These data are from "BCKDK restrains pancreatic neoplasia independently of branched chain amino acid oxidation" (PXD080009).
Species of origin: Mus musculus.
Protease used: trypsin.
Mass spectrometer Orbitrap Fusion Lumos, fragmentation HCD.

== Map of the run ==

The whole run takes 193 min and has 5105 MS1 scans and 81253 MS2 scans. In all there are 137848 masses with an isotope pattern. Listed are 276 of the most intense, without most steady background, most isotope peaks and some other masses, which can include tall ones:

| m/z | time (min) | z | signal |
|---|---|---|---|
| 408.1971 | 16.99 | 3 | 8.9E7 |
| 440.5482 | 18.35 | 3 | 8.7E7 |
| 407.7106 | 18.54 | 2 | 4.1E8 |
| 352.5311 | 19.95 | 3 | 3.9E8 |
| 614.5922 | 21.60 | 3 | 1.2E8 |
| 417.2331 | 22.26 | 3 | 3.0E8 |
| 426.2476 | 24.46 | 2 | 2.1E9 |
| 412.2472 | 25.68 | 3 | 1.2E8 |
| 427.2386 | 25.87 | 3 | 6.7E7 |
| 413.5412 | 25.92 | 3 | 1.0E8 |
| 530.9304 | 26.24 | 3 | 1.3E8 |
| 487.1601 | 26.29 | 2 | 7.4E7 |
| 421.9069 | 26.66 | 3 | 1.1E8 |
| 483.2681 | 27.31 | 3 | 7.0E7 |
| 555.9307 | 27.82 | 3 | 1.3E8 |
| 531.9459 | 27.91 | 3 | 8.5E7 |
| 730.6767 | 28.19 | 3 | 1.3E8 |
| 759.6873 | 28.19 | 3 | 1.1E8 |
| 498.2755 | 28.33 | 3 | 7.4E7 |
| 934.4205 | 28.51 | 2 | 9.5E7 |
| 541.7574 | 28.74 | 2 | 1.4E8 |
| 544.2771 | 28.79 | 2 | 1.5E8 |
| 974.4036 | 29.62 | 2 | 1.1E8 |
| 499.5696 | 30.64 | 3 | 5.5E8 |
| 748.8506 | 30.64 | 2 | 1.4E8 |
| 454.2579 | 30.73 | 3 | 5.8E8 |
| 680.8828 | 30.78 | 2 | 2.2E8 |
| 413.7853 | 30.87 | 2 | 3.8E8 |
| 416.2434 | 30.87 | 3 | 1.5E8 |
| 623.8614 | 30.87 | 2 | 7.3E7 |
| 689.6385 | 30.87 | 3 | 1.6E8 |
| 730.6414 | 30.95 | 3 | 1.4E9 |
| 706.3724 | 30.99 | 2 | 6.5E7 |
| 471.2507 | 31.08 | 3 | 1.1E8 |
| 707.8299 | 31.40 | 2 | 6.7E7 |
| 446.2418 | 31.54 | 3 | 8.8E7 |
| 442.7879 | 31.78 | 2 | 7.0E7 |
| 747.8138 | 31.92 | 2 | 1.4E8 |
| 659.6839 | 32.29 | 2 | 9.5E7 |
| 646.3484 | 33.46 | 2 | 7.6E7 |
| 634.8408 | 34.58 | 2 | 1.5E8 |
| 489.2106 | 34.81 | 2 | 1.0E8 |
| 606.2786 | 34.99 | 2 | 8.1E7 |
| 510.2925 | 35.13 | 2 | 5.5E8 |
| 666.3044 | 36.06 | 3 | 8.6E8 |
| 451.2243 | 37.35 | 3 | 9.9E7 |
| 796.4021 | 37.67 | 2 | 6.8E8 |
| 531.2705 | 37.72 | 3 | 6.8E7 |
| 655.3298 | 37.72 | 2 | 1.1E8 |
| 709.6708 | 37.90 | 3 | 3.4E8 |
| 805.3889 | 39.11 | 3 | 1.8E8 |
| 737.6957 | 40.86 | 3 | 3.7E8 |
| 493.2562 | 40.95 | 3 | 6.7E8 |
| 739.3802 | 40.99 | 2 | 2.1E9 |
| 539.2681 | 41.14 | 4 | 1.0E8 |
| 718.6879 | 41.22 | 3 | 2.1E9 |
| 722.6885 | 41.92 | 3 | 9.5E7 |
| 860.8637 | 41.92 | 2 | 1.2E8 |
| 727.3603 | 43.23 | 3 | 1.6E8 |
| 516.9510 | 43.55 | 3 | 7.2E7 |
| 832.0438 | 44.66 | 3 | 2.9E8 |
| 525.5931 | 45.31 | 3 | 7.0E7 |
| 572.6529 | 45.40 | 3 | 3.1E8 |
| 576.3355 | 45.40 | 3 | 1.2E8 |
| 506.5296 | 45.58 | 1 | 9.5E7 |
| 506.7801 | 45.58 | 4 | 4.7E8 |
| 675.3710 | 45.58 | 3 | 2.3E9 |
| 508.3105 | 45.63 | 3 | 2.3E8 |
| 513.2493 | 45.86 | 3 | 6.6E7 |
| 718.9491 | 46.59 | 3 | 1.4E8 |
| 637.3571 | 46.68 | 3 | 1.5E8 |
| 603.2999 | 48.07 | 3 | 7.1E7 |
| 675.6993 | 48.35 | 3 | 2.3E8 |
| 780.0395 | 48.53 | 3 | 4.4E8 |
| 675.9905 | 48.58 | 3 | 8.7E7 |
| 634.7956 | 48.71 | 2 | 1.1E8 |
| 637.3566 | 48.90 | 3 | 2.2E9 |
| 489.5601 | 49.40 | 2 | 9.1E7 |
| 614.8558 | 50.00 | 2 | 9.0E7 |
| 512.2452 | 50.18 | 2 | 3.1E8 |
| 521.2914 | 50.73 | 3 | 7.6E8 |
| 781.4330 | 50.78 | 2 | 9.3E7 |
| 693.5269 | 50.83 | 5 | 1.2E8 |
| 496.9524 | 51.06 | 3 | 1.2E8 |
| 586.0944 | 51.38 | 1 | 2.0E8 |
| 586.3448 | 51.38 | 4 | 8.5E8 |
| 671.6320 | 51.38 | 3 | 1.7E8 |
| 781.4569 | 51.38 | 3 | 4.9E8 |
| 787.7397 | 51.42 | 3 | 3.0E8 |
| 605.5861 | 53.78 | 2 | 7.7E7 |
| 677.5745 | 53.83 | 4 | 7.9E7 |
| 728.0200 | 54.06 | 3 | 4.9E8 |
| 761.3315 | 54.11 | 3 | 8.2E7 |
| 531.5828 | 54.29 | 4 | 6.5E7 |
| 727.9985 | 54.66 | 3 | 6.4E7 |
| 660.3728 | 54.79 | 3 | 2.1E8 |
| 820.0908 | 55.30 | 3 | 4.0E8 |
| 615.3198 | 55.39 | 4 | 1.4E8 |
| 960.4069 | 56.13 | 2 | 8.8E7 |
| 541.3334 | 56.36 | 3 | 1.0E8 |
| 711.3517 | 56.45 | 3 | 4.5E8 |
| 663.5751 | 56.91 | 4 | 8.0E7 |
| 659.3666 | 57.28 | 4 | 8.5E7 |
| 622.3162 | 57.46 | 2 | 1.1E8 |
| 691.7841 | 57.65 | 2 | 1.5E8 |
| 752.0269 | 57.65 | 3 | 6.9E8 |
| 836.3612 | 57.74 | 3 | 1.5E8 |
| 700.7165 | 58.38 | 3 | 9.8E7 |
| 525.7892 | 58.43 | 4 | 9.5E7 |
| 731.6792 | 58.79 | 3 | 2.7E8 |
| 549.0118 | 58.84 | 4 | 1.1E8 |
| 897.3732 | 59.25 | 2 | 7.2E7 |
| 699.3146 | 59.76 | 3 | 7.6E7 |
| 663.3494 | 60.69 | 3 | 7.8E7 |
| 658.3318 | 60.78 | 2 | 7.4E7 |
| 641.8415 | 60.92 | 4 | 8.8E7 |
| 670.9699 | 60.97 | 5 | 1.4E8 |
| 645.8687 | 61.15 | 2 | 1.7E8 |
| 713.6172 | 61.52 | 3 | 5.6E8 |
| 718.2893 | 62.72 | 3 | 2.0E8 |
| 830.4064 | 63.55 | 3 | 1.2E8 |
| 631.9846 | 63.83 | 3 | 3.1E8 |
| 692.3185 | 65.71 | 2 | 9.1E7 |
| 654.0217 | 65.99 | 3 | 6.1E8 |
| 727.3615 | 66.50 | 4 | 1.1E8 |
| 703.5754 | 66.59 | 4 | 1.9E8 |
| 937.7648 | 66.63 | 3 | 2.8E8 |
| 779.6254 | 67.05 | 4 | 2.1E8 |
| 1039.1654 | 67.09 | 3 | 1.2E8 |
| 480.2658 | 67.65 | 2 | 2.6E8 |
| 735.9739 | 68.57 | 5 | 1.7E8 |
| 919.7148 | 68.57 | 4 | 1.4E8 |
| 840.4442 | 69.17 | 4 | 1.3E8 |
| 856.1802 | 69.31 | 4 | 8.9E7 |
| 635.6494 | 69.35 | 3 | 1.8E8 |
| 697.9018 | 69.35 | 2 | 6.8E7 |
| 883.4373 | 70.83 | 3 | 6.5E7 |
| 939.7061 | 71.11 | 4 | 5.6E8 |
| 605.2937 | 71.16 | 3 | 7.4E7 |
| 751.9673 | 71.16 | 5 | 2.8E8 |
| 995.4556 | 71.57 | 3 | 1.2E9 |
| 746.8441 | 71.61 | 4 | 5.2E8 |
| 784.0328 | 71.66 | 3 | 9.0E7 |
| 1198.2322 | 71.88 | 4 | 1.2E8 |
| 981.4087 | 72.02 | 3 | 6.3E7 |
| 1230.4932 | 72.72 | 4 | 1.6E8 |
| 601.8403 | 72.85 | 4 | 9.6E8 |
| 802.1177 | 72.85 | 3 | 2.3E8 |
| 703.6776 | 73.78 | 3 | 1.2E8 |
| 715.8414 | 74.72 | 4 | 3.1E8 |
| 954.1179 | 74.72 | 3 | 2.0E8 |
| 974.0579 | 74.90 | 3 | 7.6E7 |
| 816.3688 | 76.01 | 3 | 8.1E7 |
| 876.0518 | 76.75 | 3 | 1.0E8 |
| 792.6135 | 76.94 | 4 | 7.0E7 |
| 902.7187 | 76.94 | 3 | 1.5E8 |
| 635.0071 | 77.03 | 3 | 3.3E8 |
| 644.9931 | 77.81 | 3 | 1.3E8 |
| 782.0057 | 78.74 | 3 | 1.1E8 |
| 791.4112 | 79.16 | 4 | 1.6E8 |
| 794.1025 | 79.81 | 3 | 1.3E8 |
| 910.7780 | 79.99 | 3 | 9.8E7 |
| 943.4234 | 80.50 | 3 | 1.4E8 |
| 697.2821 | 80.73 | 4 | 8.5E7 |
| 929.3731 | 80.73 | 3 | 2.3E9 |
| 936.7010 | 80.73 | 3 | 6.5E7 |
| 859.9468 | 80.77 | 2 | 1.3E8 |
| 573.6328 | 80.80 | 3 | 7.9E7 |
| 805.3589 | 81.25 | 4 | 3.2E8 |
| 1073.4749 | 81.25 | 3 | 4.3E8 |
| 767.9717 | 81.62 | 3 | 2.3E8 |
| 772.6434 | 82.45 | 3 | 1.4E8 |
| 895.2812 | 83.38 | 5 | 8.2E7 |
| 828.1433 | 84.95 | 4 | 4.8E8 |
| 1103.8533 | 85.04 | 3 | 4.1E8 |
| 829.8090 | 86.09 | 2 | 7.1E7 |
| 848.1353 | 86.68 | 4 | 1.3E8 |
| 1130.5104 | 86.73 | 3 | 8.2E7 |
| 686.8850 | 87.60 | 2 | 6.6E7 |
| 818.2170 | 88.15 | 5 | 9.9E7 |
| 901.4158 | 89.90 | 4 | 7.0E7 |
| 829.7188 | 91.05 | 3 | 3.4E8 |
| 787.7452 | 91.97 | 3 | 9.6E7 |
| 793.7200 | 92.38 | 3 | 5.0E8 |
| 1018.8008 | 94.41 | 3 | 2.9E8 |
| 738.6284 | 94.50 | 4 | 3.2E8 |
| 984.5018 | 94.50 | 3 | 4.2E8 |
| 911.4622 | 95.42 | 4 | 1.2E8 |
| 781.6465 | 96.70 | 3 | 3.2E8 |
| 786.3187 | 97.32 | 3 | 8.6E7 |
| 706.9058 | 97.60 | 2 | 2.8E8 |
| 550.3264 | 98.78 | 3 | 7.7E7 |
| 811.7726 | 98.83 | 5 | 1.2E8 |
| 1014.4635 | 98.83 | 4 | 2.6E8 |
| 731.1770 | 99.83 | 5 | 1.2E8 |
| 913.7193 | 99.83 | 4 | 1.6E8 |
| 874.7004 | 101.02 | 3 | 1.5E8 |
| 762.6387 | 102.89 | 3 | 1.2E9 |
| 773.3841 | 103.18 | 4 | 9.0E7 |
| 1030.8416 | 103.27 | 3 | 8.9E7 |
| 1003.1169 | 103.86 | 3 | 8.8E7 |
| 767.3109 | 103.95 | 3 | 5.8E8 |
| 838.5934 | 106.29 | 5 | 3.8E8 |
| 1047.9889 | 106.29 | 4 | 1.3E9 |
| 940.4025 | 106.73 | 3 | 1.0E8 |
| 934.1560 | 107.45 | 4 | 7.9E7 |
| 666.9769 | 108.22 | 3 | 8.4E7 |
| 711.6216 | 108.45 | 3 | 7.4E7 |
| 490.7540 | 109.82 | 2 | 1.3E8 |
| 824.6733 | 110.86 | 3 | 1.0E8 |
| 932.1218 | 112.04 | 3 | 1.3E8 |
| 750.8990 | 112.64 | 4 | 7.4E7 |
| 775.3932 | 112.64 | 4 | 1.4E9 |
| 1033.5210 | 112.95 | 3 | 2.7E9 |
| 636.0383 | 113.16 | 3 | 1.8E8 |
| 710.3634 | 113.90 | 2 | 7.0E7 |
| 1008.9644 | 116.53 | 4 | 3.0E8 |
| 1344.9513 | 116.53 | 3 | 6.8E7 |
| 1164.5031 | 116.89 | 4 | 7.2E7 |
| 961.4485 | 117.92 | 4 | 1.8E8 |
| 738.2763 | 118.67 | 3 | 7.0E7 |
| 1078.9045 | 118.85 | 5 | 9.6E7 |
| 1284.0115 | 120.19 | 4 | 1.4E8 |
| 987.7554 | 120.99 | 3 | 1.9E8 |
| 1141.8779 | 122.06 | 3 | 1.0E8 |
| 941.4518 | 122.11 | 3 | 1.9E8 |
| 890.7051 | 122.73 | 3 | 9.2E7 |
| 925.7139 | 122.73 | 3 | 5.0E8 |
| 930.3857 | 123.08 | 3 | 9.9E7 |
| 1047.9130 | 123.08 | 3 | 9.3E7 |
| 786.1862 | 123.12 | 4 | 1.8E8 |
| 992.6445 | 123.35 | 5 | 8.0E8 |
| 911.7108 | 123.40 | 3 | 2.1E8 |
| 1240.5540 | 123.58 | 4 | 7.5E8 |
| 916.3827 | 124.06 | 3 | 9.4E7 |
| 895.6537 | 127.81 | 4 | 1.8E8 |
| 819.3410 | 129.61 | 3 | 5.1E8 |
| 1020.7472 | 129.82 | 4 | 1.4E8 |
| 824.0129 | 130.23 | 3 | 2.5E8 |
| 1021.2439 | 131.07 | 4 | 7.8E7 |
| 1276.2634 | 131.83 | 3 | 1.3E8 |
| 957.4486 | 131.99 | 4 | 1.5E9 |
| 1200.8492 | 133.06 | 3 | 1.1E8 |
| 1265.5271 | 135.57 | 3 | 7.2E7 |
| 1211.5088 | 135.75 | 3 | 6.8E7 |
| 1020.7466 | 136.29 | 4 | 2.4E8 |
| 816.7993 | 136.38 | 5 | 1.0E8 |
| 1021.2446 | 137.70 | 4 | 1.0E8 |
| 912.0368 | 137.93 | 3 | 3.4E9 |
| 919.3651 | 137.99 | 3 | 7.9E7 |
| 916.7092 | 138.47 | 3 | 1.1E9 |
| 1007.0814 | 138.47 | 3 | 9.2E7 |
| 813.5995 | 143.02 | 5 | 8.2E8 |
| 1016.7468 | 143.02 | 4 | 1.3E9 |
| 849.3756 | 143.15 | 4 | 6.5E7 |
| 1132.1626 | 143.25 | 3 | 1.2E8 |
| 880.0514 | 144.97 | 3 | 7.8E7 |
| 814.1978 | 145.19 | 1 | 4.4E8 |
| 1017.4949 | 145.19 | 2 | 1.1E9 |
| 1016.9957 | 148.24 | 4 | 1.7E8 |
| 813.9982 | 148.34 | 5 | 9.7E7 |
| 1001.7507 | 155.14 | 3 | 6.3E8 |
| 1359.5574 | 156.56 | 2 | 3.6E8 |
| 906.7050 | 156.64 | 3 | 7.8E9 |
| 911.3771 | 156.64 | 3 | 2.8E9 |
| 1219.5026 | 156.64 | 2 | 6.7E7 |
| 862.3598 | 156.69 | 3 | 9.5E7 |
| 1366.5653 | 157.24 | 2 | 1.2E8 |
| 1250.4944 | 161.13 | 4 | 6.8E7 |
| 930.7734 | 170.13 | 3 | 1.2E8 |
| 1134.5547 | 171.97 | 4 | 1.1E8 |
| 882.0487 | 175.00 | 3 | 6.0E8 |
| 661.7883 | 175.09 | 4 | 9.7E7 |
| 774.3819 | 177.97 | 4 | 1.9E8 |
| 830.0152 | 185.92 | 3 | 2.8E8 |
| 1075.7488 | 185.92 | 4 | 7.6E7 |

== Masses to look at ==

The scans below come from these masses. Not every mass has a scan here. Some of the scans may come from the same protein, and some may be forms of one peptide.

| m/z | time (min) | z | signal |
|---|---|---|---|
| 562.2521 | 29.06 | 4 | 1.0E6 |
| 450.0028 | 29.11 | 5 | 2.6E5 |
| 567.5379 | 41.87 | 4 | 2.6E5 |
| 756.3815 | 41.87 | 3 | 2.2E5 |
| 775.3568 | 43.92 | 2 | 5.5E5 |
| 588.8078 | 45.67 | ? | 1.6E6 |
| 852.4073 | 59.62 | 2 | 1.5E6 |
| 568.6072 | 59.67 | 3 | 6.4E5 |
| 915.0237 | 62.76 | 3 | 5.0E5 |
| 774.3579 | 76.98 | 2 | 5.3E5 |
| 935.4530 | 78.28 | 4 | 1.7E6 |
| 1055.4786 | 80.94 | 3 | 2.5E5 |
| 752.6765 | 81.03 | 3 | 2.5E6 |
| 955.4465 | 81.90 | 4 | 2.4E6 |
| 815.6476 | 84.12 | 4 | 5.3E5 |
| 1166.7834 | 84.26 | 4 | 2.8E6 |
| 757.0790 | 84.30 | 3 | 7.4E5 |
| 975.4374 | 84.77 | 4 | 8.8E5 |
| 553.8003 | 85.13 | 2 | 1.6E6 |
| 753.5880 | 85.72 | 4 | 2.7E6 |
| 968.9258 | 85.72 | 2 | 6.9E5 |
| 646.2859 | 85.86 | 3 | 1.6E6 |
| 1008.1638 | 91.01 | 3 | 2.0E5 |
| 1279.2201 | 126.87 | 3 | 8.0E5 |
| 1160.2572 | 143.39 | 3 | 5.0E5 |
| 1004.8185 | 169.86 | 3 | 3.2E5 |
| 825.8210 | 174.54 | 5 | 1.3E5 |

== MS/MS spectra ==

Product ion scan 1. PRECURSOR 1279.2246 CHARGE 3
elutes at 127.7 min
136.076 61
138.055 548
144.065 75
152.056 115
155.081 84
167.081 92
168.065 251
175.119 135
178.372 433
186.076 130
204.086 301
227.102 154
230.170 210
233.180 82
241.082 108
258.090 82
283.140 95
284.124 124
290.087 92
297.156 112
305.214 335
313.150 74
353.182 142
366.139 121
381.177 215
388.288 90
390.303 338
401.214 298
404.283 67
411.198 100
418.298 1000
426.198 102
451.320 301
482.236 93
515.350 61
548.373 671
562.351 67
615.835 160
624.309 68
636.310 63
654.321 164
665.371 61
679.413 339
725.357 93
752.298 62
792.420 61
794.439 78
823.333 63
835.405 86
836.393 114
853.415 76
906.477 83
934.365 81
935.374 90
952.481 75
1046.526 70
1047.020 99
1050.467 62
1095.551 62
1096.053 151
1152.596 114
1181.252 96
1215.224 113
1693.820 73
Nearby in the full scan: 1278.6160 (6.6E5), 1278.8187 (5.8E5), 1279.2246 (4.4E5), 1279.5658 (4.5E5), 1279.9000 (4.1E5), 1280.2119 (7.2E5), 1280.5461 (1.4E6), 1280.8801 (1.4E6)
Match: (+304.21)-LEETEVRS(+79.97)VASNQSEMEYS(+79.97)S(+79.97)LQDMPK(+304.21) (very low, 15%) / (+304.21)-LEETEVRS(+79.97)VASNQS(+79.97)EMEYS(+79.97)SLQDMPK(+304.21) (very low, 10%) / (+304.21)-LEETEVRS(+79.97)VAS(+79.97)NQSEMEYS(+79.97)SLQDMPK(+304.21) (very low, 10%) / (+304.21)-LEETEVRS(+79.97)VASNQS(+79.97)EMEYSS(+79.97)LQDMPK(+304.21) (very low, 10%)
Annotation for the first candidate:
418.30  b1
548.37  y2
679.41  y3
390.30  a1
305.21  intact tag
451.32  y1
615.84  b8-98^2+
906.48  b5
794.44  y4
636.31  y8-98^2+
136.08  Imm-Y
665.37  b9-98^2+

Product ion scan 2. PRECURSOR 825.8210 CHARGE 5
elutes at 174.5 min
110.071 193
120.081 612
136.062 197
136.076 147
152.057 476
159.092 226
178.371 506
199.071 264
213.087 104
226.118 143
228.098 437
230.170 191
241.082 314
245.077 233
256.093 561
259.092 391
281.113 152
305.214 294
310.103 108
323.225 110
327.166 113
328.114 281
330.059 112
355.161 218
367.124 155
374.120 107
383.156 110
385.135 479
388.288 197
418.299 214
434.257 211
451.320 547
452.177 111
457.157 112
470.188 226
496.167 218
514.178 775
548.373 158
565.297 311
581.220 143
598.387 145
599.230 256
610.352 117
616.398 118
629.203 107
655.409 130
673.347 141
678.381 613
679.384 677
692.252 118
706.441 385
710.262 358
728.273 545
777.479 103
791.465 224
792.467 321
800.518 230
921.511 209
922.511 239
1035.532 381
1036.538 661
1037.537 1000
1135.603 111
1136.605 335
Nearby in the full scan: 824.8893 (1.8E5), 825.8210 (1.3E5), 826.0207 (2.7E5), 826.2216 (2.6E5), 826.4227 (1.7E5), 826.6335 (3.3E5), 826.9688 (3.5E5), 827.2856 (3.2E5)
Match: (+304.21)-IPTIALLPDDLEDSPPSLPQHTY(+79.97)WEEQGFK(+304.21) (low, 40%) / (+304.21)-IPTIALLPDDLEDS(+79.97)PPSLPQHTYWEEQGFK(+304.21) (very low, 10%)
Annotation for the first candidate:
120.08  Imm-F
451.32  y1
305.21  intact tag
800.52  b5
159.09  Imm-W
418.30  b1
110.07  Imm-H
136.08  Imm-Y
598.39  y2
655.41  y3
616.40  b3

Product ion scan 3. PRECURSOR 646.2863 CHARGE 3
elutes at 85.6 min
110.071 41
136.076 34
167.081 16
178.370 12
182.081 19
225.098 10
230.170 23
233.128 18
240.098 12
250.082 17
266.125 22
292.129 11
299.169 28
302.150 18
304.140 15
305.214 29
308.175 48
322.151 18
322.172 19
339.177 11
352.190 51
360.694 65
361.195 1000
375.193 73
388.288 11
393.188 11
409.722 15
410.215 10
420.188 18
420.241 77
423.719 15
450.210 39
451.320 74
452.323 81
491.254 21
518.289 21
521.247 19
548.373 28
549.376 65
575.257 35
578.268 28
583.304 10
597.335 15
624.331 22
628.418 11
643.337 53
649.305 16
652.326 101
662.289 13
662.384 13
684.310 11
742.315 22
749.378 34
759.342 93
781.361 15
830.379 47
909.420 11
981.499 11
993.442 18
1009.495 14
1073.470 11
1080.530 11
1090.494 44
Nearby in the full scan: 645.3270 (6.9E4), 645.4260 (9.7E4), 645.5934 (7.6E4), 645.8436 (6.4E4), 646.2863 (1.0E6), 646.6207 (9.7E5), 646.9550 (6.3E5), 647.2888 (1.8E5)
Match: (+304.21)-DYS(+79.97)PPYAPSHQQY (very high, 99%)
Annotation:
652.33  b3-98
759.34  y6
420.24  b1
830.38  y7
1090.49  y9
110.07  Imm-H
450.21  internal PSHQ
575.26  y4
749.38  b4-98
136.08  Imm-Y
305.21  intact tag
578.27  internal PSHQQ
742.32  y6-17
182.08  y1
322.15  internal PSH
420.19  y3-18
993.44  y8
304.14  internal PSH-18
1009.50  b6-98
662.29  y5
1080.53  b7-98
292.13  y2-18
1073.47  y9-17
393.19  internal APSH
583.30  b2

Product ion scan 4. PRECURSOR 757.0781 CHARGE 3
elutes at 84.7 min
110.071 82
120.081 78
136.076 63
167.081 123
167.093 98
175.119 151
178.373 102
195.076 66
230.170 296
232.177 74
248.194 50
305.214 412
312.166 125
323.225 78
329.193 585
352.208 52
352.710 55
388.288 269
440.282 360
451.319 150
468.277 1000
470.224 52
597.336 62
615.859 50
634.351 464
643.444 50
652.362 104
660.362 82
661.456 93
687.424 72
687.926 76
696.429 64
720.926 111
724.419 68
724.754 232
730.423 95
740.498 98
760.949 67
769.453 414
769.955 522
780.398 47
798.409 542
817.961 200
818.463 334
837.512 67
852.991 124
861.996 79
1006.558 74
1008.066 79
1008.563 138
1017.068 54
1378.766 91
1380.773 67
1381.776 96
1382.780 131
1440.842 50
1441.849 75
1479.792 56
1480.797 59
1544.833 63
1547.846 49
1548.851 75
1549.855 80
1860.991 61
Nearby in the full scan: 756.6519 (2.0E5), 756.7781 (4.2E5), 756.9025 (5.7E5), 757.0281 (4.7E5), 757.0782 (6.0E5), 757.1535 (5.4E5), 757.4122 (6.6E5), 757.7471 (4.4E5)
Match: (+304.21)-YPS(+79.97)PPLK(+304.21)PATAEPGR (very high, 99%)
Annotation:
468.28  b1
329.19  y3
798.41  y8
769.96  y12^2+ iso1
634.35  b3-98
769.45  y12^2+
305.21  intact tag
440.28  a1
175.12  y1
312.17  y3-17
720.93  y11^2+
740.50  internal PPLK(+304.21)
687.93  b7-98^2+ iso1
1441.85  y11 iso1
687.42  b7-98^2+
724.42  p-98^3+
136.08  Imm-Y
470.22  internal PATAE
1440.84  y11
615.86  y9^2+
643.44  internal PLK(+304.21)
780.40  y8-18

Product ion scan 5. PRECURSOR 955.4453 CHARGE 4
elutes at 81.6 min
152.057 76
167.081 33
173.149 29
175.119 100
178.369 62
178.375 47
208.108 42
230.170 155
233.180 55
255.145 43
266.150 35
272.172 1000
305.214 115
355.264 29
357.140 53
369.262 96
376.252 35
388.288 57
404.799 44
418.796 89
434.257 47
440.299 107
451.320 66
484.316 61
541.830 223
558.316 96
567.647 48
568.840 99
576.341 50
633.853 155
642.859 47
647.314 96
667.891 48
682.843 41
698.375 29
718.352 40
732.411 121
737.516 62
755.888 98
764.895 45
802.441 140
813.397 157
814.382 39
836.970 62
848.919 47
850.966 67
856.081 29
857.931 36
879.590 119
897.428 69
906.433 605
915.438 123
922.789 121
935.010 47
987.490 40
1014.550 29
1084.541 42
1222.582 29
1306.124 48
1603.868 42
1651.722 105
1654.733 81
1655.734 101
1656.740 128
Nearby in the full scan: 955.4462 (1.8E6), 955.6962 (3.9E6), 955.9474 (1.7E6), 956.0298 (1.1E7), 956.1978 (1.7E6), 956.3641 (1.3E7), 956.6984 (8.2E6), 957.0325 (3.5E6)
Match: (+304.21)-AAK(+304.21)PC(+57.02)PTEAS(+79.97)PPAASPSGDSS(+79.97)PPATAPYDPR (low, 40%) / (+304.21)-AAK(+304.21)PC(+57.02)PTEAS(+79.97)PPAAS(+79.97)PSGDSSPPATAPYDPR (very low, 30%) / (+304.21)-AAK(+304.21)PC(+57.02)PTEAS(+79.97)PPAASPSGDS(+79.97)SPPATAPYDPR (very low, 10%) / (+304.21)-AAK(+304.21)PC(+57.02)PTEAS(+79.97)PPAASPS(+79.97)GDSSPPATAPYDPR (very low, 10%)
Annotation for the first candidate:
272.17  y2
802.44  b10-98^2+
732.41  b8^2+
879.59  b3
305.21  intact tag
440.30  b3^2+
175.12  y1
568.84  b5^2+
647.31  y5
850.97  b11-98^2+
357.14  internal PSGD
667.89  b7^2+
935.01  b13-98^2+
255.15  y2-17
1084.54  y10
1603.87  b10-98
987.49  y9
718.35  y6
376.25  b1
266.15  internal PPA

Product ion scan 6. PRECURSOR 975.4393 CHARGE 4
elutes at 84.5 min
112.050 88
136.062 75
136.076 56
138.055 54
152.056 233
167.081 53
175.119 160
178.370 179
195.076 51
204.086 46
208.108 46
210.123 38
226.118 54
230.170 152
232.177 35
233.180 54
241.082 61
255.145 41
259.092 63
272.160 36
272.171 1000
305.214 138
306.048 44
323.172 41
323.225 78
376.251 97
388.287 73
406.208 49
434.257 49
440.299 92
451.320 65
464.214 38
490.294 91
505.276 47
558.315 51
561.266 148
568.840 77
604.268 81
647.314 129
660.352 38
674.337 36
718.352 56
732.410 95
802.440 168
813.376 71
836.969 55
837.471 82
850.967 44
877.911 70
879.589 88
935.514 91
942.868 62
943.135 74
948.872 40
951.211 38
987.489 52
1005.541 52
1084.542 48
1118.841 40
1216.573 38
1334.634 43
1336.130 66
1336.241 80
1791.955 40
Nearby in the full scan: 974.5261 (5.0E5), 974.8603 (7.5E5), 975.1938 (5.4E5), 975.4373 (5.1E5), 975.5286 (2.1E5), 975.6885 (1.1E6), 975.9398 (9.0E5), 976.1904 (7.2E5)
Match: (+304.21)-AAK(+304.21)PC(+57.02)PTEAS(+79.97)PPAAS(+79.97)PSGDSS(+79.97)PPATAPYDPR (low, 40%) / (+304.21)-AAK(+304.21)PC(+57.02)PTEAS(+79.97)PPAASPSGDS(+79.97)S(+79.97)PPATAPYDPR (very low, 10%) / (+304.21)-AAK(+304.21)PC(+57.02)PTEAS(+79.97)PPAAS(+79.97)PSGDS(+79.97)SPPATAPYDPR (very low, 10%) / (+304.21)-AAK(+304.21)PC(+57.02)PTEAS(+79.97)PPAAS(+79.97)PS(+79.97)GDSSPPATAPYDPR (very low, 10%)
Annotation for the first candidate:
272.17  y2
802.44  b10-98^2+
175.12  y1
305.21  intact tag
647.31  y5
376.25  b1
732.41  b8^2+
440.30  b3^2+
879.59  b3
568.84  b5^2+
136.08  Imm-Y
718.35  y6
987.49  y9
1084.54  y10
850.97  b11-98^2+
255.15  y2-17

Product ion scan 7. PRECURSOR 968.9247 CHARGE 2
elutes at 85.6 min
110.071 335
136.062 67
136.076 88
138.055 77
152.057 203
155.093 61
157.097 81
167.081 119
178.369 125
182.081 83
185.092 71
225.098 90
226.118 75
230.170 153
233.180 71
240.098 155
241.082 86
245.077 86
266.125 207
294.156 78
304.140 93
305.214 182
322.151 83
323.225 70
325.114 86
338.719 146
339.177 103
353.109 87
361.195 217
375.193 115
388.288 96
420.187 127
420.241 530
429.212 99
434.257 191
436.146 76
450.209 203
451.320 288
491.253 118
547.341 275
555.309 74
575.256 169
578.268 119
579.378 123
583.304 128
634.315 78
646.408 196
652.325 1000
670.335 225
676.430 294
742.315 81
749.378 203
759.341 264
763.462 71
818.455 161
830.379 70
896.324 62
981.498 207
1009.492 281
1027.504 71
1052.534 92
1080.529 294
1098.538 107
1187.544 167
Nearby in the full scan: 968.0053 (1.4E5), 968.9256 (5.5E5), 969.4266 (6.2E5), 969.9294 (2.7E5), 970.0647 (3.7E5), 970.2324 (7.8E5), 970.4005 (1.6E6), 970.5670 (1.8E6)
The same neutral mass as scan 3, in a different charge state and at about the same time. The peaks in common include that scan's b1, b2, y1, y4, y6 and y7.
Match: (+304.21)-DYS(+79.97)PPYAPSHQQY (very high, 99%)
Annotation:
652.33  b3-98
420.24  b1
110.07  Imm-H
1080.53  b7-98
1009.49  b6-98
759.34  y6
749.38  b4-98
450.21  internal PSHQ
305.21  intact tag
575.26  y4
1187.54  y10
583.30  b2
420.19  y3-18
578.27  internal PSHQQ
429.21  internal PPYA
304.14  internal PSH-18
136.08  Imm-Y
322.15  internal PSH
182.08  y1
742.32  y6-17
555.31  a2
830.38  y7

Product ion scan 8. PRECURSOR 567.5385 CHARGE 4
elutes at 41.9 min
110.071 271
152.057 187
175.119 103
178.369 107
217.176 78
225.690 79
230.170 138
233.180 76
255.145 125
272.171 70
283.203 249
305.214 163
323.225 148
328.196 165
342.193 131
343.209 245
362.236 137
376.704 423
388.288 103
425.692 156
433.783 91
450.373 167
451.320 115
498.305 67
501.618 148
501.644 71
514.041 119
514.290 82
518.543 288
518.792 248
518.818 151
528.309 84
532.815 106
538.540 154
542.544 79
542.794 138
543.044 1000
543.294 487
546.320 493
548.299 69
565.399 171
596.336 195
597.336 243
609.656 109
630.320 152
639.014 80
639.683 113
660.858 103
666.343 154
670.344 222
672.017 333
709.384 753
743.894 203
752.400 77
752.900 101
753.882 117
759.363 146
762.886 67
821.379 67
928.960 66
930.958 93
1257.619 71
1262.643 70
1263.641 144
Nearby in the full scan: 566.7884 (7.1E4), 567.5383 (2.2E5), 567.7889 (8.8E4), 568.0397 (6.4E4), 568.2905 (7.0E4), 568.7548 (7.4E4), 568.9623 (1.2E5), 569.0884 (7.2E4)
Match: (+304.21)-GPSHS(+79.97)PEK(+304.21)ESAEAPR (very high, 99%)
Annotation:
543.04  p-98^4+
709.38  y10^2+
546.32  b3
543.29  y5
376.70  b5-98^2+
110.07  Imm-H
343.21  y3
743.89  y11-98^2+
596.34  y8^2+
305.21  intact tag
425.69  b5^2+
630.32  y6
759.36  y7
362.24  b1
342.19  b4^2+
255.15  y2-17
660.86  y9^2+
175.12  y1
528.31  b3-18
752.40  b5-98
272.17  y2

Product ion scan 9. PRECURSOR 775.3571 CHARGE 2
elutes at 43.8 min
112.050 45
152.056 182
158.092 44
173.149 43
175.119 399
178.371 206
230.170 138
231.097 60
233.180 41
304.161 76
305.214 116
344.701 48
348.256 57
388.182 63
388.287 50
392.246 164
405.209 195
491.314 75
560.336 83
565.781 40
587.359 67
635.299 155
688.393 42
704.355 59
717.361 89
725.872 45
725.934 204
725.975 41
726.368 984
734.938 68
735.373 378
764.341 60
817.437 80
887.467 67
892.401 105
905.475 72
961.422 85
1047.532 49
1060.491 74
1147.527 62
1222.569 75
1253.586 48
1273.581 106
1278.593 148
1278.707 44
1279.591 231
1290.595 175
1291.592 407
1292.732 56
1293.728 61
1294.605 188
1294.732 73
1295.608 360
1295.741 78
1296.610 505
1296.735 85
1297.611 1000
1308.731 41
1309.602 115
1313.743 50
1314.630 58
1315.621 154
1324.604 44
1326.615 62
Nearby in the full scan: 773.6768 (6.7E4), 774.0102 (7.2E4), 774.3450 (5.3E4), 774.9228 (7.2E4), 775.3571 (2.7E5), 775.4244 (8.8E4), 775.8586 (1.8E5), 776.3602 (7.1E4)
Match: (+304.21)-SVS(+79.97)QETETER (very high, 99%)
Annotation:
726.37  p-98^2+
175.12  y1
405.21  y3
392.25  b1
635.30  y5
305.21  intact tag
892.40  y7
961.42  y8-98
560.34  b3-98
817.44  b5-98
304.16  y2
491.31  b2
1060.49  y9-98
388.18  y3-17
764.34  y6
1047.53  b7-98
158.09  y1-17
688.39  b4-98

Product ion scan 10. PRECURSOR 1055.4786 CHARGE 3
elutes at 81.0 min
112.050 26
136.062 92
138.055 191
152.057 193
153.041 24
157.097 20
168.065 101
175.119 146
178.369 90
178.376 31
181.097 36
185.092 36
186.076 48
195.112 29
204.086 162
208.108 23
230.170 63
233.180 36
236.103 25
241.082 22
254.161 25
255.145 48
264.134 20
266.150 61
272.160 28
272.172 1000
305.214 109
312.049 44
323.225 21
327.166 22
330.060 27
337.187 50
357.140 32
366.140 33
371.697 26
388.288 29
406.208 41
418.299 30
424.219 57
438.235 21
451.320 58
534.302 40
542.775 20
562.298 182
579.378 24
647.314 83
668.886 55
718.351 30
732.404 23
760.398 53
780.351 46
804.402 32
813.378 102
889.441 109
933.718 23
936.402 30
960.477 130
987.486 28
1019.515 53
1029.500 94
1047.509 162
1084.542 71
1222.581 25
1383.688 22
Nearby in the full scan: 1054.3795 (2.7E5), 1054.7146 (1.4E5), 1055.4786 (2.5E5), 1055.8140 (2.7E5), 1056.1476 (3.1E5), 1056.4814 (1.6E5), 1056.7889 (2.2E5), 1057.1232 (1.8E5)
Match: (+304.21)-PC(+57.02)PTEASPPAASPSGDSS(+79.97)PPATAPYDPR (low, 40%) / (+304.21)-PC(+57.02)PTEASPPAAS(+79.97)PSGDSSPPATAPYDPR (very low, 30%) / (+304.21)-PC(+57.02)PTEASPPAASPSGDS(+79.97)SPPATAPYDPR (very low, 10%) / (+304.21)-PC(+57.02)PTEASPPAASPS(+79.97)GDSSPPATAPYDPR (very low, 5%)
Annotation for the first candidate:
272.17  y2
562.30  b2
1047.51  b7
175.12  y1
960.48  b6
305.21  intact tag
889.44  b5
1029.50  b7-18
647.31  y5
1084.54  y10
266.15  internal PPA
424.22  internal PPAAS
1019.52  a7
760.40  b4
337.19  internal PPAA
255.15  y2-17
534.30  a2
185.09  internal SP
357.14  internal PSGD
718.35  y6
195.11  internal PP
987.49  y9
254.16  y2-18
732.40  a4
1383.69  b11
327.17  internal PAAS
438.24  internal PPATA
157.10  internal SP-28
542.78  y10^2+

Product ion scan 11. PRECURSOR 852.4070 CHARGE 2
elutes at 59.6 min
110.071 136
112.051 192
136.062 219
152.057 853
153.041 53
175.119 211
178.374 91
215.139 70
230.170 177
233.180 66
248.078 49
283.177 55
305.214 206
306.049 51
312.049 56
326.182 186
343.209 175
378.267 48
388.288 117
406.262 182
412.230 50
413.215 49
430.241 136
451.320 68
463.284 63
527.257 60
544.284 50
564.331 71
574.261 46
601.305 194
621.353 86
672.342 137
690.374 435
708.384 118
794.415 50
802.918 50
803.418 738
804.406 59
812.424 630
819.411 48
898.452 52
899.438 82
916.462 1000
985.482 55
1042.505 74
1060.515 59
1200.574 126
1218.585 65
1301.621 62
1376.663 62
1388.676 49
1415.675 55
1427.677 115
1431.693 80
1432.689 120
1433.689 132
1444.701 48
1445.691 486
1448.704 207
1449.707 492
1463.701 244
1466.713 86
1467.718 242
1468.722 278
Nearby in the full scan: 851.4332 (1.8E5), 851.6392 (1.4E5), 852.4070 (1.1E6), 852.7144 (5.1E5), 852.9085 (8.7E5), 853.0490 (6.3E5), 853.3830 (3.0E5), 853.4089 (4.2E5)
Match: (+304.21)-TGTGS(+79.97)PFAGNSPAR (very high, 99%)
Annotation:
916.46  y9
803.42  p-98^2+
690.37  b5-98
175.12  y1
305.21  intact tag
601.31  y6
326.18  y3-17
406.26  b1
343.21  y3
672.34  y7
430.24  y4
1200.57  y13-98
621.35  b4
899.44  y9-17
1042.51  y11-98
564.33  b3
463.28  b2
527.26  y5-17
985.48  y10-98
898.45  y9-18
544.28  y5
412.23  y4-18
413.22  y4-17
378.27  a1
819.41  y8
574.26  internal PFAGNS

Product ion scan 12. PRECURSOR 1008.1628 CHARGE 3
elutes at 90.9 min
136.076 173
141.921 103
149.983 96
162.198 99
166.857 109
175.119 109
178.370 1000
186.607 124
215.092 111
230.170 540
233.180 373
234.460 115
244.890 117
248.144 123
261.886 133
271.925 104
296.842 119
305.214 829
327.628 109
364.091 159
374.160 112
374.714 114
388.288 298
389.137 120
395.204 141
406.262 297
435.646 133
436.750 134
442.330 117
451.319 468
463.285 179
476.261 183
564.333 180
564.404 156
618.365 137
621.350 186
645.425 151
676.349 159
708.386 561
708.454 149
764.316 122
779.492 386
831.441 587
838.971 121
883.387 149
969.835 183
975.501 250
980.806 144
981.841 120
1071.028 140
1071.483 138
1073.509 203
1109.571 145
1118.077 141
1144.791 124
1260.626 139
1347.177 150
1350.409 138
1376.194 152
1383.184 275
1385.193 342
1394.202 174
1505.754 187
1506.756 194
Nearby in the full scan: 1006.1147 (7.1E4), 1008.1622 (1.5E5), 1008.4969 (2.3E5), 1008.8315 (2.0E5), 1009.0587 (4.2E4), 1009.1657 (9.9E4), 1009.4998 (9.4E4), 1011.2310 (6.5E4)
Against scan 11, this peptide measures about 1318.67 Da heavier. The peaks in common include scan 11's b1, b2, b3 and b4.
Match: (+304.21)-TGTGSPFAGNS(+79.97)PAREGEQDAGSLK(+304.21) (moderate, 75%) / (+304.21)-TGTGS(+79.97)PFAGNSPAREGEQDAGSLK(+304.21) (very low, 10%)
Annotation for the first candidate:
305.21  intact tag
831.44  y13^2+
708.39  b5
451.32  y1
779.49  y5
406.26  b1
975.50  p-98^3+
1073.51  b19-98^2+
621.35  b4
564.33  b3
463.29  b2
564.40  y2
708.45  y4

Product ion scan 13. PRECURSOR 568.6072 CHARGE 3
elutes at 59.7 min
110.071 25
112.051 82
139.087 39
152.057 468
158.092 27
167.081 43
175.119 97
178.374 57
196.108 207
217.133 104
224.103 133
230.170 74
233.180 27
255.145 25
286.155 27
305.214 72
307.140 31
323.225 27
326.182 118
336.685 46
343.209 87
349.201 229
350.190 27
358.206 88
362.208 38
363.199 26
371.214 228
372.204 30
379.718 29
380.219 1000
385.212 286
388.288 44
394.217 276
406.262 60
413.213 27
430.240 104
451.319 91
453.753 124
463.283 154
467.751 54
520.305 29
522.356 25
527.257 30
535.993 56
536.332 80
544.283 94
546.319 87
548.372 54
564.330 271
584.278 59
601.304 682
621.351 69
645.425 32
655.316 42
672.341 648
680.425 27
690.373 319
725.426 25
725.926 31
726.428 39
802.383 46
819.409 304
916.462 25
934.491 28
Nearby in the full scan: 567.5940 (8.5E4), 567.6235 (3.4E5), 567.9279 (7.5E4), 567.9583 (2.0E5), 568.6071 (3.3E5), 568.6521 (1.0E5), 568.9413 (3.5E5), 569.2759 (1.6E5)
The same neutral mass as scan 11, at another charge and at about the same time. Shared peaks include scan 11's y1, y3, y4, y5, y6, y7, y8 and y9.
Match: (+304.21)-TGTGS(+79.97)PFAGNSPAR (very high, 99%)
Annotation:
601.30  y6
672.34  y7
690.37  b5-98
819.41  y8
564.33  b3
463.28  b2
326.18  y3-17
430.24  y4
175.12  y1
544.28  y5
546.32  b3-18
343.21  y3
536.33  a3
305.21  intact tag
621.35  b4
406.26  b1
584.28  y6-17
802.38  y8-17
655.32  y7-17
527.26  y5-17
934.49  b7-98
158.09  y1-17
413.21  y4-17
916.46  y9

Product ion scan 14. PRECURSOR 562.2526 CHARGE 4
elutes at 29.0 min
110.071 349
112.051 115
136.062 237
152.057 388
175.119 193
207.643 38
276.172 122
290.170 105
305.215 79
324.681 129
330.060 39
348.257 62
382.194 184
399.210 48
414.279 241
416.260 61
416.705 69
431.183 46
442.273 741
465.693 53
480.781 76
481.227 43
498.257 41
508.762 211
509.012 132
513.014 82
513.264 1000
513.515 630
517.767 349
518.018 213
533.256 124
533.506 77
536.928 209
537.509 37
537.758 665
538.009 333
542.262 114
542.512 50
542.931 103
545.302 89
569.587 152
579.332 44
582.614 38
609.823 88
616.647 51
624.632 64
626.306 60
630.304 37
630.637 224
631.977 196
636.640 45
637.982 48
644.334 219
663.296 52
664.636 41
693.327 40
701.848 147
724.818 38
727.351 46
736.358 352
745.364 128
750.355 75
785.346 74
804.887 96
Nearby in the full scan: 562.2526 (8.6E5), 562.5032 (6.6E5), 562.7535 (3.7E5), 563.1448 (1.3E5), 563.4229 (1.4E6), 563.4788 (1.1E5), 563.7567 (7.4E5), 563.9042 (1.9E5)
Match: (+304.21)-HHS(+79.97)DS(+79.97)EEEK(+304.21)SHR (very high, 99%)
Annotation:
442.27  b1
537.76  p-98^4+
110.07  Imm-H
538.01  p-98^4+ iso1
414.28  a1
644.33  y8-98^2+
175.12  y1
382.19  b4-98^2+
701.85  y9-98^2+
324.68  b3-98^2+
290.17  b2^2+
545.30  y6^2+
609.82  y7^2+
305.22  intact tag
480.78  y5^2+
785.35  y10-98^2+
416.26  y4^2+
465.69  b5-98^2+
399.21  y3
431.18  b4^2+
579.33  b2
693.33  y8^2+

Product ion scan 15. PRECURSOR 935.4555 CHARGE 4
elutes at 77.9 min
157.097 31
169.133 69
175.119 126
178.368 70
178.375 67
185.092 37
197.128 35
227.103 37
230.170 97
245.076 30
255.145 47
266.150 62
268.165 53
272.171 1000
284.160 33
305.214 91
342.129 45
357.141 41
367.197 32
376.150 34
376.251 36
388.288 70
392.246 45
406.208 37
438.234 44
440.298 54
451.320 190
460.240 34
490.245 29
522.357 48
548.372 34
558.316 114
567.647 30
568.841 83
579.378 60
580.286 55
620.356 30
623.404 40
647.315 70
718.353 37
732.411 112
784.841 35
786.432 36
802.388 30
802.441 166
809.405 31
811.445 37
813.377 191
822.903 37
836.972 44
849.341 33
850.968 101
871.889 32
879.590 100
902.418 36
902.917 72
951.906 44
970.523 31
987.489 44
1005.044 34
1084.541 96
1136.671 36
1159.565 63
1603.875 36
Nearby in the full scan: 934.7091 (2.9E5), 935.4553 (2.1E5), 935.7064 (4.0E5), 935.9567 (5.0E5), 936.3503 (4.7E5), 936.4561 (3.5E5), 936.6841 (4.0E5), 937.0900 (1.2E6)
Match: (+304.21)-AAK(+304.21)PC(+57.02)PTEAS(+79.97)PPAASPSGDSSPPATAPYDPR (moderate, 80%)
Annotation:
272.17  y2
802.44  b10-98^2+
175.12  y1
732.41  b8^2+
850.97  b11-98^2+
879.59  b3
1084.54  y10
305.21  intact tag
568.84  b5^2+
647.32  y5
266.15  internal PPA
440.30  b3^2+
255.15  y2-17
987.49  y9
438.23  internal PPATA
357.14  internal PSGD
185.09  internal SP
718.35  y6
376.25  b1
1136.67  b5
1603.88  b10-98
376.15  internal PYD
367.20  internal PPAT
970.52  b14-98^2+
157.10  internal SP-28

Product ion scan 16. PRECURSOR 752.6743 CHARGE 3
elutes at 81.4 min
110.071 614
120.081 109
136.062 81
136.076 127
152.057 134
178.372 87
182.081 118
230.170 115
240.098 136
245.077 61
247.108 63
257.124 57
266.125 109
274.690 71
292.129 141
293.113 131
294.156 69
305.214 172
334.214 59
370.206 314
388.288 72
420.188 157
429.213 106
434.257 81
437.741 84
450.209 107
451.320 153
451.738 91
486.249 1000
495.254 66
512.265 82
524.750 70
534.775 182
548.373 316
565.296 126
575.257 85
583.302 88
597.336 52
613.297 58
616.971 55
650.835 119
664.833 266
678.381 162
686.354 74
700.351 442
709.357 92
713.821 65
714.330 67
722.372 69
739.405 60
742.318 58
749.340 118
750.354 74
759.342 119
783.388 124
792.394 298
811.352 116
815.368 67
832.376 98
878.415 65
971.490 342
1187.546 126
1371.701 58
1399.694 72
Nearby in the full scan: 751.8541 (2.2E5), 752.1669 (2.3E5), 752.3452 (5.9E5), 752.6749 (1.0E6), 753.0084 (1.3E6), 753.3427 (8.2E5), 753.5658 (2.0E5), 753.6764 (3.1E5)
Compared with scan 3, this peptide measures about 319.16 Da heavier. The peaks in common include scan 3's y1, y4 and y6. Moved by the same mass: scan 3's b1 to 739.41 (b3 here).
Match: (+304.21)-YRDYS(+79.97)PPYAPSHQQY (very high, 99%)
Annotation:
486.25  b5-98^2+
110.07  Imm-H
700.35  b9-98^2+
971.49  b5-98
370.21  b3^2+
792.39  b11-98^2+
664.83  b8-98^2+
534.78  b6-98^2+
305.21  intact tag
420.19  y3-18
292.13  y2-18
293.11  y2-17
136.08  Imm-Y
1187.55  y10
759.34  y6
182.08  y1
749.34  b9^2+
266.13  internal HQ
450.21  internal PSHQ
429.21  internal PPYA
832.38  b11-18^2+
451.74  b4^2+
583.30  b7-98^2+
575.26  y4
1399.69  b9-98
722.37  b3-17
714.33  b8^2+ iso1
713.82  b8^2+
739.41  b3
613.30  internal PPYAPS
742.32  y6-17
257.12  internal QQ

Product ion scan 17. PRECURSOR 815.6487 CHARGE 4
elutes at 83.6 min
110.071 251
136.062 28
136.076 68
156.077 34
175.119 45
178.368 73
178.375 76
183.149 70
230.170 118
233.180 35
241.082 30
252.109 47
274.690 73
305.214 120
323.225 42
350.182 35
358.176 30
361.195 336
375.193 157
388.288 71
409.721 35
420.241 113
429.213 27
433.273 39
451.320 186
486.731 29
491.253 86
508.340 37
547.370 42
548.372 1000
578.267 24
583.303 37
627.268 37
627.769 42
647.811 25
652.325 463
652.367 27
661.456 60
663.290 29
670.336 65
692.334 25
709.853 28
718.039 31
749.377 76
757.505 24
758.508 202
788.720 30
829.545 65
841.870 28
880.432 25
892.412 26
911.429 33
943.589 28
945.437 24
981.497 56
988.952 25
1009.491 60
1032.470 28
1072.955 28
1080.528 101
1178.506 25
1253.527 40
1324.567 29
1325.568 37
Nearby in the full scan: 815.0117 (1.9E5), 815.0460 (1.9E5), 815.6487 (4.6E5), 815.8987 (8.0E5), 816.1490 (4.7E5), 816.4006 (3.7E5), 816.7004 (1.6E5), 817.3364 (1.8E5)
Match: (+304.21)-DYS(+79.97)PPYAPSHQQYSSSHNAPLPK(+304.21) (very high, 99%)
Annotation:
548.37  y2
652.33  b3-98
110.07  Imm-H
758.51  y4
451.32  y1
305.21  intact tag
420.24  b1
1080.53  b7-98
749.38  b4-98
274.69  y2^2+
136.08  Imm-Y
829.55  y5
1009.49  b6-98
661.46  y3
252.11  internal HN
583.30  b2
358.18  internal PPY
943.59  y6
429.21  internal PPYA
1178.51  b7
578.27  internal PSHQQ

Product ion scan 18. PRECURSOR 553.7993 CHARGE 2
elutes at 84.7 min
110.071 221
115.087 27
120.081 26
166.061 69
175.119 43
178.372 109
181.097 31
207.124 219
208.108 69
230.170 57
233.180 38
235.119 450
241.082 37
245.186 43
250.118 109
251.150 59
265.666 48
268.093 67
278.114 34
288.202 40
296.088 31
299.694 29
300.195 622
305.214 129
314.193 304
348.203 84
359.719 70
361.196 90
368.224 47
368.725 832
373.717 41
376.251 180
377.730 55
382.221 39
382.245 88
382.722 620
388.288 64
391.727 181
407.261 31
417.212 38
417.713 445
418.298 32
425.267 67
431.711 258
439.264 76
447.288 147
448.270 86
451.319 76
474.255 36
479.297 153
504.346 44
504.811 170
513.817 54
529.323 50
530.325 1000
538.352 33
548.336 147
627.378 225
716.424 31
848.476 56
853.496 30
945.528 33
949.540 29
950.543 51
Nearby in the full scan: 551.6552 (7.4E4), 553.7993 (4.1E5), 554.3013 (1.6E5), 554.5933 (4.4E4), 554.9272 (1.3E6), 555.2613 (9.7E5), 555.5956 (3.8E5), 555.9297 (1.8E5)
Match: (+304.21)-AAT(+79.97)PHLL (very high, 99%)
Annotation:
530.33  b3-98
382.72  b5-98^2+
431.71  b5^2+
627.38  b4-98
110.07  Imm-H
376.25  b1
504.81  p-98^2+
479.30  y4
447.29  b2
305.21  intact tag
382.25  y3
348.20  internal PHL
439.26  b6-98^2+
245.19  y2

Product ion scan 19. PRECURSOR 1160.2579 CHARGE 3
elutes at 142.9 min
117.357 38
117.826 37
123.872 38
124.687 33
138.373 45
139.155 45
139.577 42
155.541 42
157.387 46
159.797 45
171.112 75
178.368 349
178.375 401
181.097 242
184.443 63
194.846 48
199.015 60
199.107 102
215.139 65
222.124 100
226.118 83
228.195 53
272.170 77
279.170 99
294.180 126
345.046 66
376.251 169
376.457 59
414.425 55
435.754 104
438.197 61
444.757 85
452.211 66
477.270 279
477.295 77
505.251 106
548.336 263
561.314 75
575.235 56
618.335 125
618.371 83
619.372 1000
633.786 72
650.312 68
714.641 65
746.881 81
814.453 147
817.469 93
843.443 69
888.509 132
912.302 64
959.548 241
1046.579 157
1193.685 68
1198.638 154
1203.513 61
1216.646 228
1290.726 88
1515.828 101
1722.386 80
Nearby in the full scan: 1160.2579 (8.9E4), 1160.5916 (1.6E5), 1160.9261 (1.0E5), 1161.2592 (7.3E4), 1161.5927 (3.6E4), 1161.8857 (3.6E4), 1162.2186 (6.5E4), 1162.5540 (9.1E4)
Match: (+304.21)-ATAAPTAASST(+79.97)PPPEGATPQPGVHNLPVPTLF (low, 50%) / (+304.21)-ATAAPTAASS(+79.97)TPPPEGATPQPGVHNLPVPTLF (very low, 25%) / (+304.21)-ATAAPTAASSTPPPEGAT(+79.97)PQPGVHNLPVPTLF (very low, 15%)
Annotation for the first candidate:
619.37  b4
477.27  y4
548.34  b3
181.10  internal PT-18
959.55  b8
1216.65  b11-98
376.25  b1
1046.58  b9
888.51  b7
294.18  internal PVP
618.34  internal PGVHNL
505.25  internal PGVHN
199.11  internal PT
1515.83  y14
279.17  y2
817.47  b6
1290.73  y12
226.12  internal PQ
477.30  b2
171.11  internal PT-28
452.21  internal PPEGA
215.14  internal TL

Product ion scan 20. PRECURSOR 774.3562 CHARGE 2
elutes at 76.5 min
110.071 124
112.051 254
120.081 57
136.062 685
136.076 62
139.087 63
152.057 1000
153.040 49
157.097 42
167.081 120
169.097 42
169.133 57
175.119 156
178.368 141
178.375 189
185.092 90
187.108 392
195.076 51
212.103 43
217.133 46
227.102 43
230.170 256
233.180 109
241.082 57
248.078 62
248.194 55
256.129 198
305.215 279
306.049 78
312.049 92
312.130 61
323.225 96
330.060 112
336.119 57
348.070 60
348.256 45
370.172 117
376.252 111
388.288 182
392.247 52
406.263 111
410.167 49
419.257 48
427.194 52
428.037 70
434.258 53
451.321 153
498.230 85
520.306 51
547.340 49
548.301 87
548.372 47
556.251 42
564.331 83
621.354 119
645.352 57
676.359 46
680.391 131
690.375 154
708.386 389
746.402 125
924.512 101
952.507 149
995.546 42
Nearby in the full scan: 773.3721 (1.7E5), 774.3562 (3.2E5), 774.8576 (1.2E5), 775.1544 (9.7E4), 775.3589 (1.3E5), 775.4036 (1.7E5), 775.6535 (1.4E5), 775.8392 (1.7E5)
Against scan 11, this peptide measures about 156.10 Da lighter. Recurring here: that scan's b1, b3 and b4. Moved by the same mass: that scan's y3 to 187.11 (y2 here).
Match: (+304.21)-TGTGSPFAGNS(+79.97)PA (very high, 99%)
Annotation:
187.11  y2
708.39  b5
305.22  intact tag
256.13  y3-98
690.38  b5-18
952.51  b7
680.39  a5
621.35  b4
370.17  y4-98
406.26  b1
924.51  a7
498.23  y6-98
564.33  b3
120.08  Imm-F
427.19  y5-98
169.10  y2-18

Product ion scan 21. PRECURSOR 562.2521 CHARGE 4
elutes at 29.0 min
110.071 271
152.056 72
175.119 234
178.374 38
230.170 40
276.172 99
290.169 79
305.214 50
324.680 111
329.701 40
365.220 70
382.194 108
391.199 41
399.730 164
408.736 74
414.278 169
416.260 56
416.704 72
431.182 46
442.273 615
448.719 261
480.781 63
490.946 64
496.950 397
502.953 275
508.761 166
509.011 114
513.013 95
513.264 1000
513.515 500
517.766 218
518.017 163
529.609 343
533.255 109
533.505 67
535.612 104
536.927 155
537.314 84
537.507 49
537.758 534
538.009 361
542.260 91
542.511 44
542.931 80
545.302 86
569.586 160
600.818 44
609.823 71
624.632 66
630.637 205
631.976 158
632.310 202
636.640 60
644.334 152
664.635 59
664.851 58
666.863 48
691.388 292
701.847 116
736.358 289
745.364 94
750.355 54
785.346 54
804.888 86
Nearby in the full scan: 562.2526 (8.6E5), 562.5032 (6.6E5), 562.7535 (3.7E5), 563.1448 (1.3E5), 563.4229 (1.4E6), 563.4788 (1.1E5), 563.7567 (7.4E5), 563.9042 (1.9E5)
Same precursor as scan 14 and at about the same time. Shared peaks include scan 14's b1, b2^2+, b4^2+, y1, y4^2+, y5^2+, y6^2+ and y7^2+.
Match: (+304.21)-HHS(+79.97)DS(+79.97)EEEK(+304.21)SHR (very high, 99%)
Annotation:
442.27  b1
537.76  p-98^4+
538.01  p-98^4+ iso1
110.07  Imm-H
175.12  y1
414.28  a1
644.33  y8-98^2+
701.85  y9-98^2+
324.68  b3-98^2+
382.19  b4-98^2+
545.30  y6^2+
290.17  b2^2+
609.82  y7^2+
480.78  y5^2+
416.26  y4^2+
785.35  y10-98^2+
305.21  intact tag
431.18  b4^2+
600.82  y7-18^2+

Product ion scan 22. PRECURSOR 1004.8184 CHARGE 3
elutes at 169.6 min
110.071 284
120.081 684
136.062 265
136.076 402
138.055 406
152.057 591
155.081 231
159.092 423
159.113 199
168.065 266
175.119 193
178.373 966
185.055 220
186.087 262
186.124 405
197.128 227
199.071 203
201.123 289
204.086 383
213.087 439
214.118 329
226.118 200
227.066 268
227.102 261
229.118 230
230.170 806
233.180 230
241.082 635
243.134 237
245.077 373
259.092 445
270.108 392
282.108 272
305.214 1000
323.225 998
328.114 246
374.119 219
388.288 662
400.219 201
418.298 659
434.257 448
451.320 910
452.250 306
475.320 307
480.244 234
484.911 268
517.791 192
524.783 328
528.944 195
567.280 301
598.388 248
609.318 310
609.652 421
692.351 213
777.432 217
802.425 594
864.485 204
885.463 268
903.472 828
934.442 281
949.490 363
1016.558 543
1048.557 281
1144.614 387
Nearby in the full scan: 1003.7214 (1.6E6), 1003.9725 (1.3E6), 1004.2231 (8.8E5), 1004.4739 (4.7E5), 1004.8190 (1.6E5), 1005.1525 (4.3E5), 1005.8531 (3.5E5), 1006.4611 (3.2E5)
Match: (+304.21)-LGPDDTLQGQELSTEPDGPLS(+79.97)VNVF (low, 45%) / (+304.21)-LGPDDTLQGQELS(+79.97)TEPDGPLSVNVF (very low, 25%) / (+304.21)-LGPDDTLQGQELST(+79.97)EPDGPLSVNVF (very low, 15%)
Annotation for the first candidate:
305.21  intact tag
903.47  b6
120.08  Imm-F
418.30  b1
802.43  b5
1016.56  b7
1144.61  b8
475.32  b2
885.46  b6-18

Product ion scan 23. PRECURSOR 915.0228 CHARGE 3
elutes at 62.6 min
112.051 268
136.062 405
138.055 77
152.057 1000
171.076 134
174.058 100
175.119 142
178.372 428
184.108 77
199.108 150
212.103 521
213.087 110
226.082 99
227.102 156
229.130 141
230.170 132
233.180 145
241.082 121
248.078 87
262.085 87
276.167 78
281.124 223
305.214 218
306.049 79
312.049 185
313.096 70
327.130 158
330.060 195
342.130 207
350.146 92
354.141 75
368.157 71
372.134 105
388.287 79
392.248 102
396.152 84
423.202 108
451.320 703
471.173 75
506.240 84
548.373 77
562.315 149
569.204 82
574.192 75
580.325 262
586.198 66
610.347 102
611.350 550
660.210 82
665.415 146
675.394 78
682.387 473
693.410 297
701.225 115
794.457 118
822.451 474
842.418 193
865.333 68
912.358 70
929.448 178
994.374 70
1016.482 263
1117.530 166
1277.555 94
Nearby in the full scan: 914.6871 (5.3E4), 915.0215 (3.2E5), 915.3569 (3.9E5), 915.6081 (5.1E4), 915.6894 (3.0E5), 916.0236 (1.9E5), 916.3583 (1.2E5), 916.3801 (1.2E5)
Match: (+304.21)-SSTLEPEDEDDEEDEDT(+79.97)M(+15.99)TR (very high, 98%)
Annotation:
212.10  y3^2+
822.45  b5
693.41  b4
580.33  b3
305.21  intact tag
342.13  internal PED
562.32  b3-18
665.42  a4
175.12  y1
794.46  a5
701.23  internal PEDEDD
423.20  y3
392.25  b1
506.24  y4-98
276.17  y2
675.39  b4-18
471.17  internal EPED
994.37  y8-98
865.33  y7-98
586.20  internal PEDED

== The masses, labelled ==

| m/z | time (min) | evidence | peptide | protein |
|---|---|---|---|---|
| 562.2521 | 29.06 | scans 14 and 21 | (+304.21)-HHS(+79.97)DS(+79.97)EEEK(+304.21)SHR | Zc3h4 |
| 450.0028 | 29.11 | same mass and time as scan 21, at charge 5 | (+304.21)-HHS(+79.97)DS(+79.97)EEEK(+304.21)SHR | Zc3h4 |
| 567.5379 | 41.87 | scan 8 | (+304.21)-GPSHS(+79.97)PEK(+304.21)ESAEAPR | CEFIP |
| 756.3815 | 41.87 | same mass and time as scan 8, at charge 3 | (+304.21)-GPSHS(+79.97)PEK(+304.21)ESAEAPR | CEFIP |
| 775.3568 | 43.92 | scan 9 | (+304.21)-SVS(+79.97)QETETER | CEFIP |
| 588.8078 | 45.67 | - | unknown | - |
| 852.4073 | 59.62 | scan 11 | (+304.21)-TGTGS(+79.97)PFAGNSPAR | Zc3h4 |
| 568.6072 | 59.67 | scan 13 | (+304.21)-TGTGS(+79.97)PFAGNSPAR | Zc3h4 |
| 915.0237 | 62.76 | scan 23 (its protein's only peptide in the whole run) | (+304.21)-SSTLEPEDEDDEEDEDT(+79.97)M(+15.99)TR | Eva1b (rests on one peptide) |
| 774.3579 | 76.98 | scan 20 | (+304.21)-TGTGSPFAGNS(+79.97)PA | Zc3h4 |
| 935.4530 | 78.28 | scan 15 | (+304.21)-AAK(+304.21)PC(+57.02)PTEAS(+79.97)PPAASPSGDSSPPATAPYDPR (uncertain) | Zc3h4, if the peptide is right |
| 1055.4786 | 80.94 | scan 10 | (+304.21)-PC(+57.02)PTEASPPAASPSGDSS(+79.97)PPATAPYDPR (site uncertain) | Zc3h4 |
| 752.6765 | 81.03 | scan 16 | (+304.21)-YRDYS(+79.97)PPYAPSHQQY | Zc3h4 |
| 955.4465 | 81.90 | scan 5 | (+304.21)-AAK(+304.21)PC(+57.02)PTEAS(+79.97)PPAASPSGDSS(+79.97)PPATAPYDPR (site uncertain) | Zc3h4 |
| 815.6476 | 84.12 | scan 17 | (+304.21)-DYS(+79.97)PPYAPSHQQYSSSHNAPLPK(+304.21) | Zc3h4 |
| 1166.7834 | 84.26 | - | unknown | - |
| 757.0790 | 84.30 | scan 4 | (+304.21)-YPS(+79.97)PPLK(+304.21)PATAEPGR | CEFIP |
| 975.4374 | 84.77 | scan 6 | (+304.21)-AAK(+304.21)PC(+57.02)PTEAS(+79.97)PPAAS(+79.97)PSGDSS(+79.97)PPATAPYDPR (only a guess) | Zc3h4, if the peptide is right |
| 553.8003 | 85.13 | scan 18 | (+304.21)-AAT(+79.97)PHLL | Zc3h4 |
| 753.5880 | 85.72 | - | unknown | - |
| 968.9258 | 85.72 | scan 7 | (+304.21)-DYS(+79.97)PPYAPSHQQY | Zc3h4 |
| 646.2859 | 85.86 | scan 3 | (+304.21)-DYS(+79.97)PPYAPSHQQY | Zc3h4 |
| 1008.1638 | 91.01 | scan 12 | (+304.21)-TGTGSPFAGNS(+79.97)PAREGEQDAGSLK(+304.21) (site uncertain) | Zc3h4 |
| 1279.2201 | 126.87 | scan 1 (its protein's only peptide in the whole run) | (+304.21)-LEETEVRS(+79.97)VASNQSEMEYS(+79.97)S(+79.97)LQDMPK(+304.21) (only a guess) | Ccar2, if the peptide is right (rests on one peptide) |
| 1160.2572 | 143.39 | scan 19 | (+304.21)-ATAAPTAASST(+79.97)PPPEGATPQPGVHNLPVPTLF (site uncertain) | Zc3h4 |
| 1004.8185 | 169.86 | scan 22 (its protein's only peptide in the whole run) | (+304.21)-LGPDDTLQGQELSTEPDGPLS(+79.97)VNVF (site uncertain) | Eva1b (rests on one peptide) |
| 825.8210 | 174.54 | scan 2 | (+304.21)-IPTIALLPDDLEDSPPSLPQHTY(+79.97)WEEQGFK(+304.21) (only a guess) | CEFIP, if the peptide is right |

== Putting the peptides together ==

- Scans 3, 5, 7, 10, 11, 12, 13, 14, 16, 17, 18, 19, 20 and 21: 11 peptides of Zinc finger CCCH domain-containing protein 4 (Zc3h4, Q6ZPZ3). These scans cover residues 38-44, 90-101, 155-179, 1095-1125, 1226-1257 and 1266-1289 of its 1304 residues. Scans 6 and 15 may belong here too.
- Scans 4, 8 and 9: 3 peptides of Cardiac-enriched FHL2-interacting protein (CEFIP, D3Z1D3). These scans cover residues 250-264, 675-684 and 1380-1394 of its 1412 residues. Scan 2 may belong here too.
- Scans 22 and 23: 2 peptides of Protein eva-1 homolog B (Eva1b, Q8K2Y3). These scans cover residues 70-114 of its 164 residues.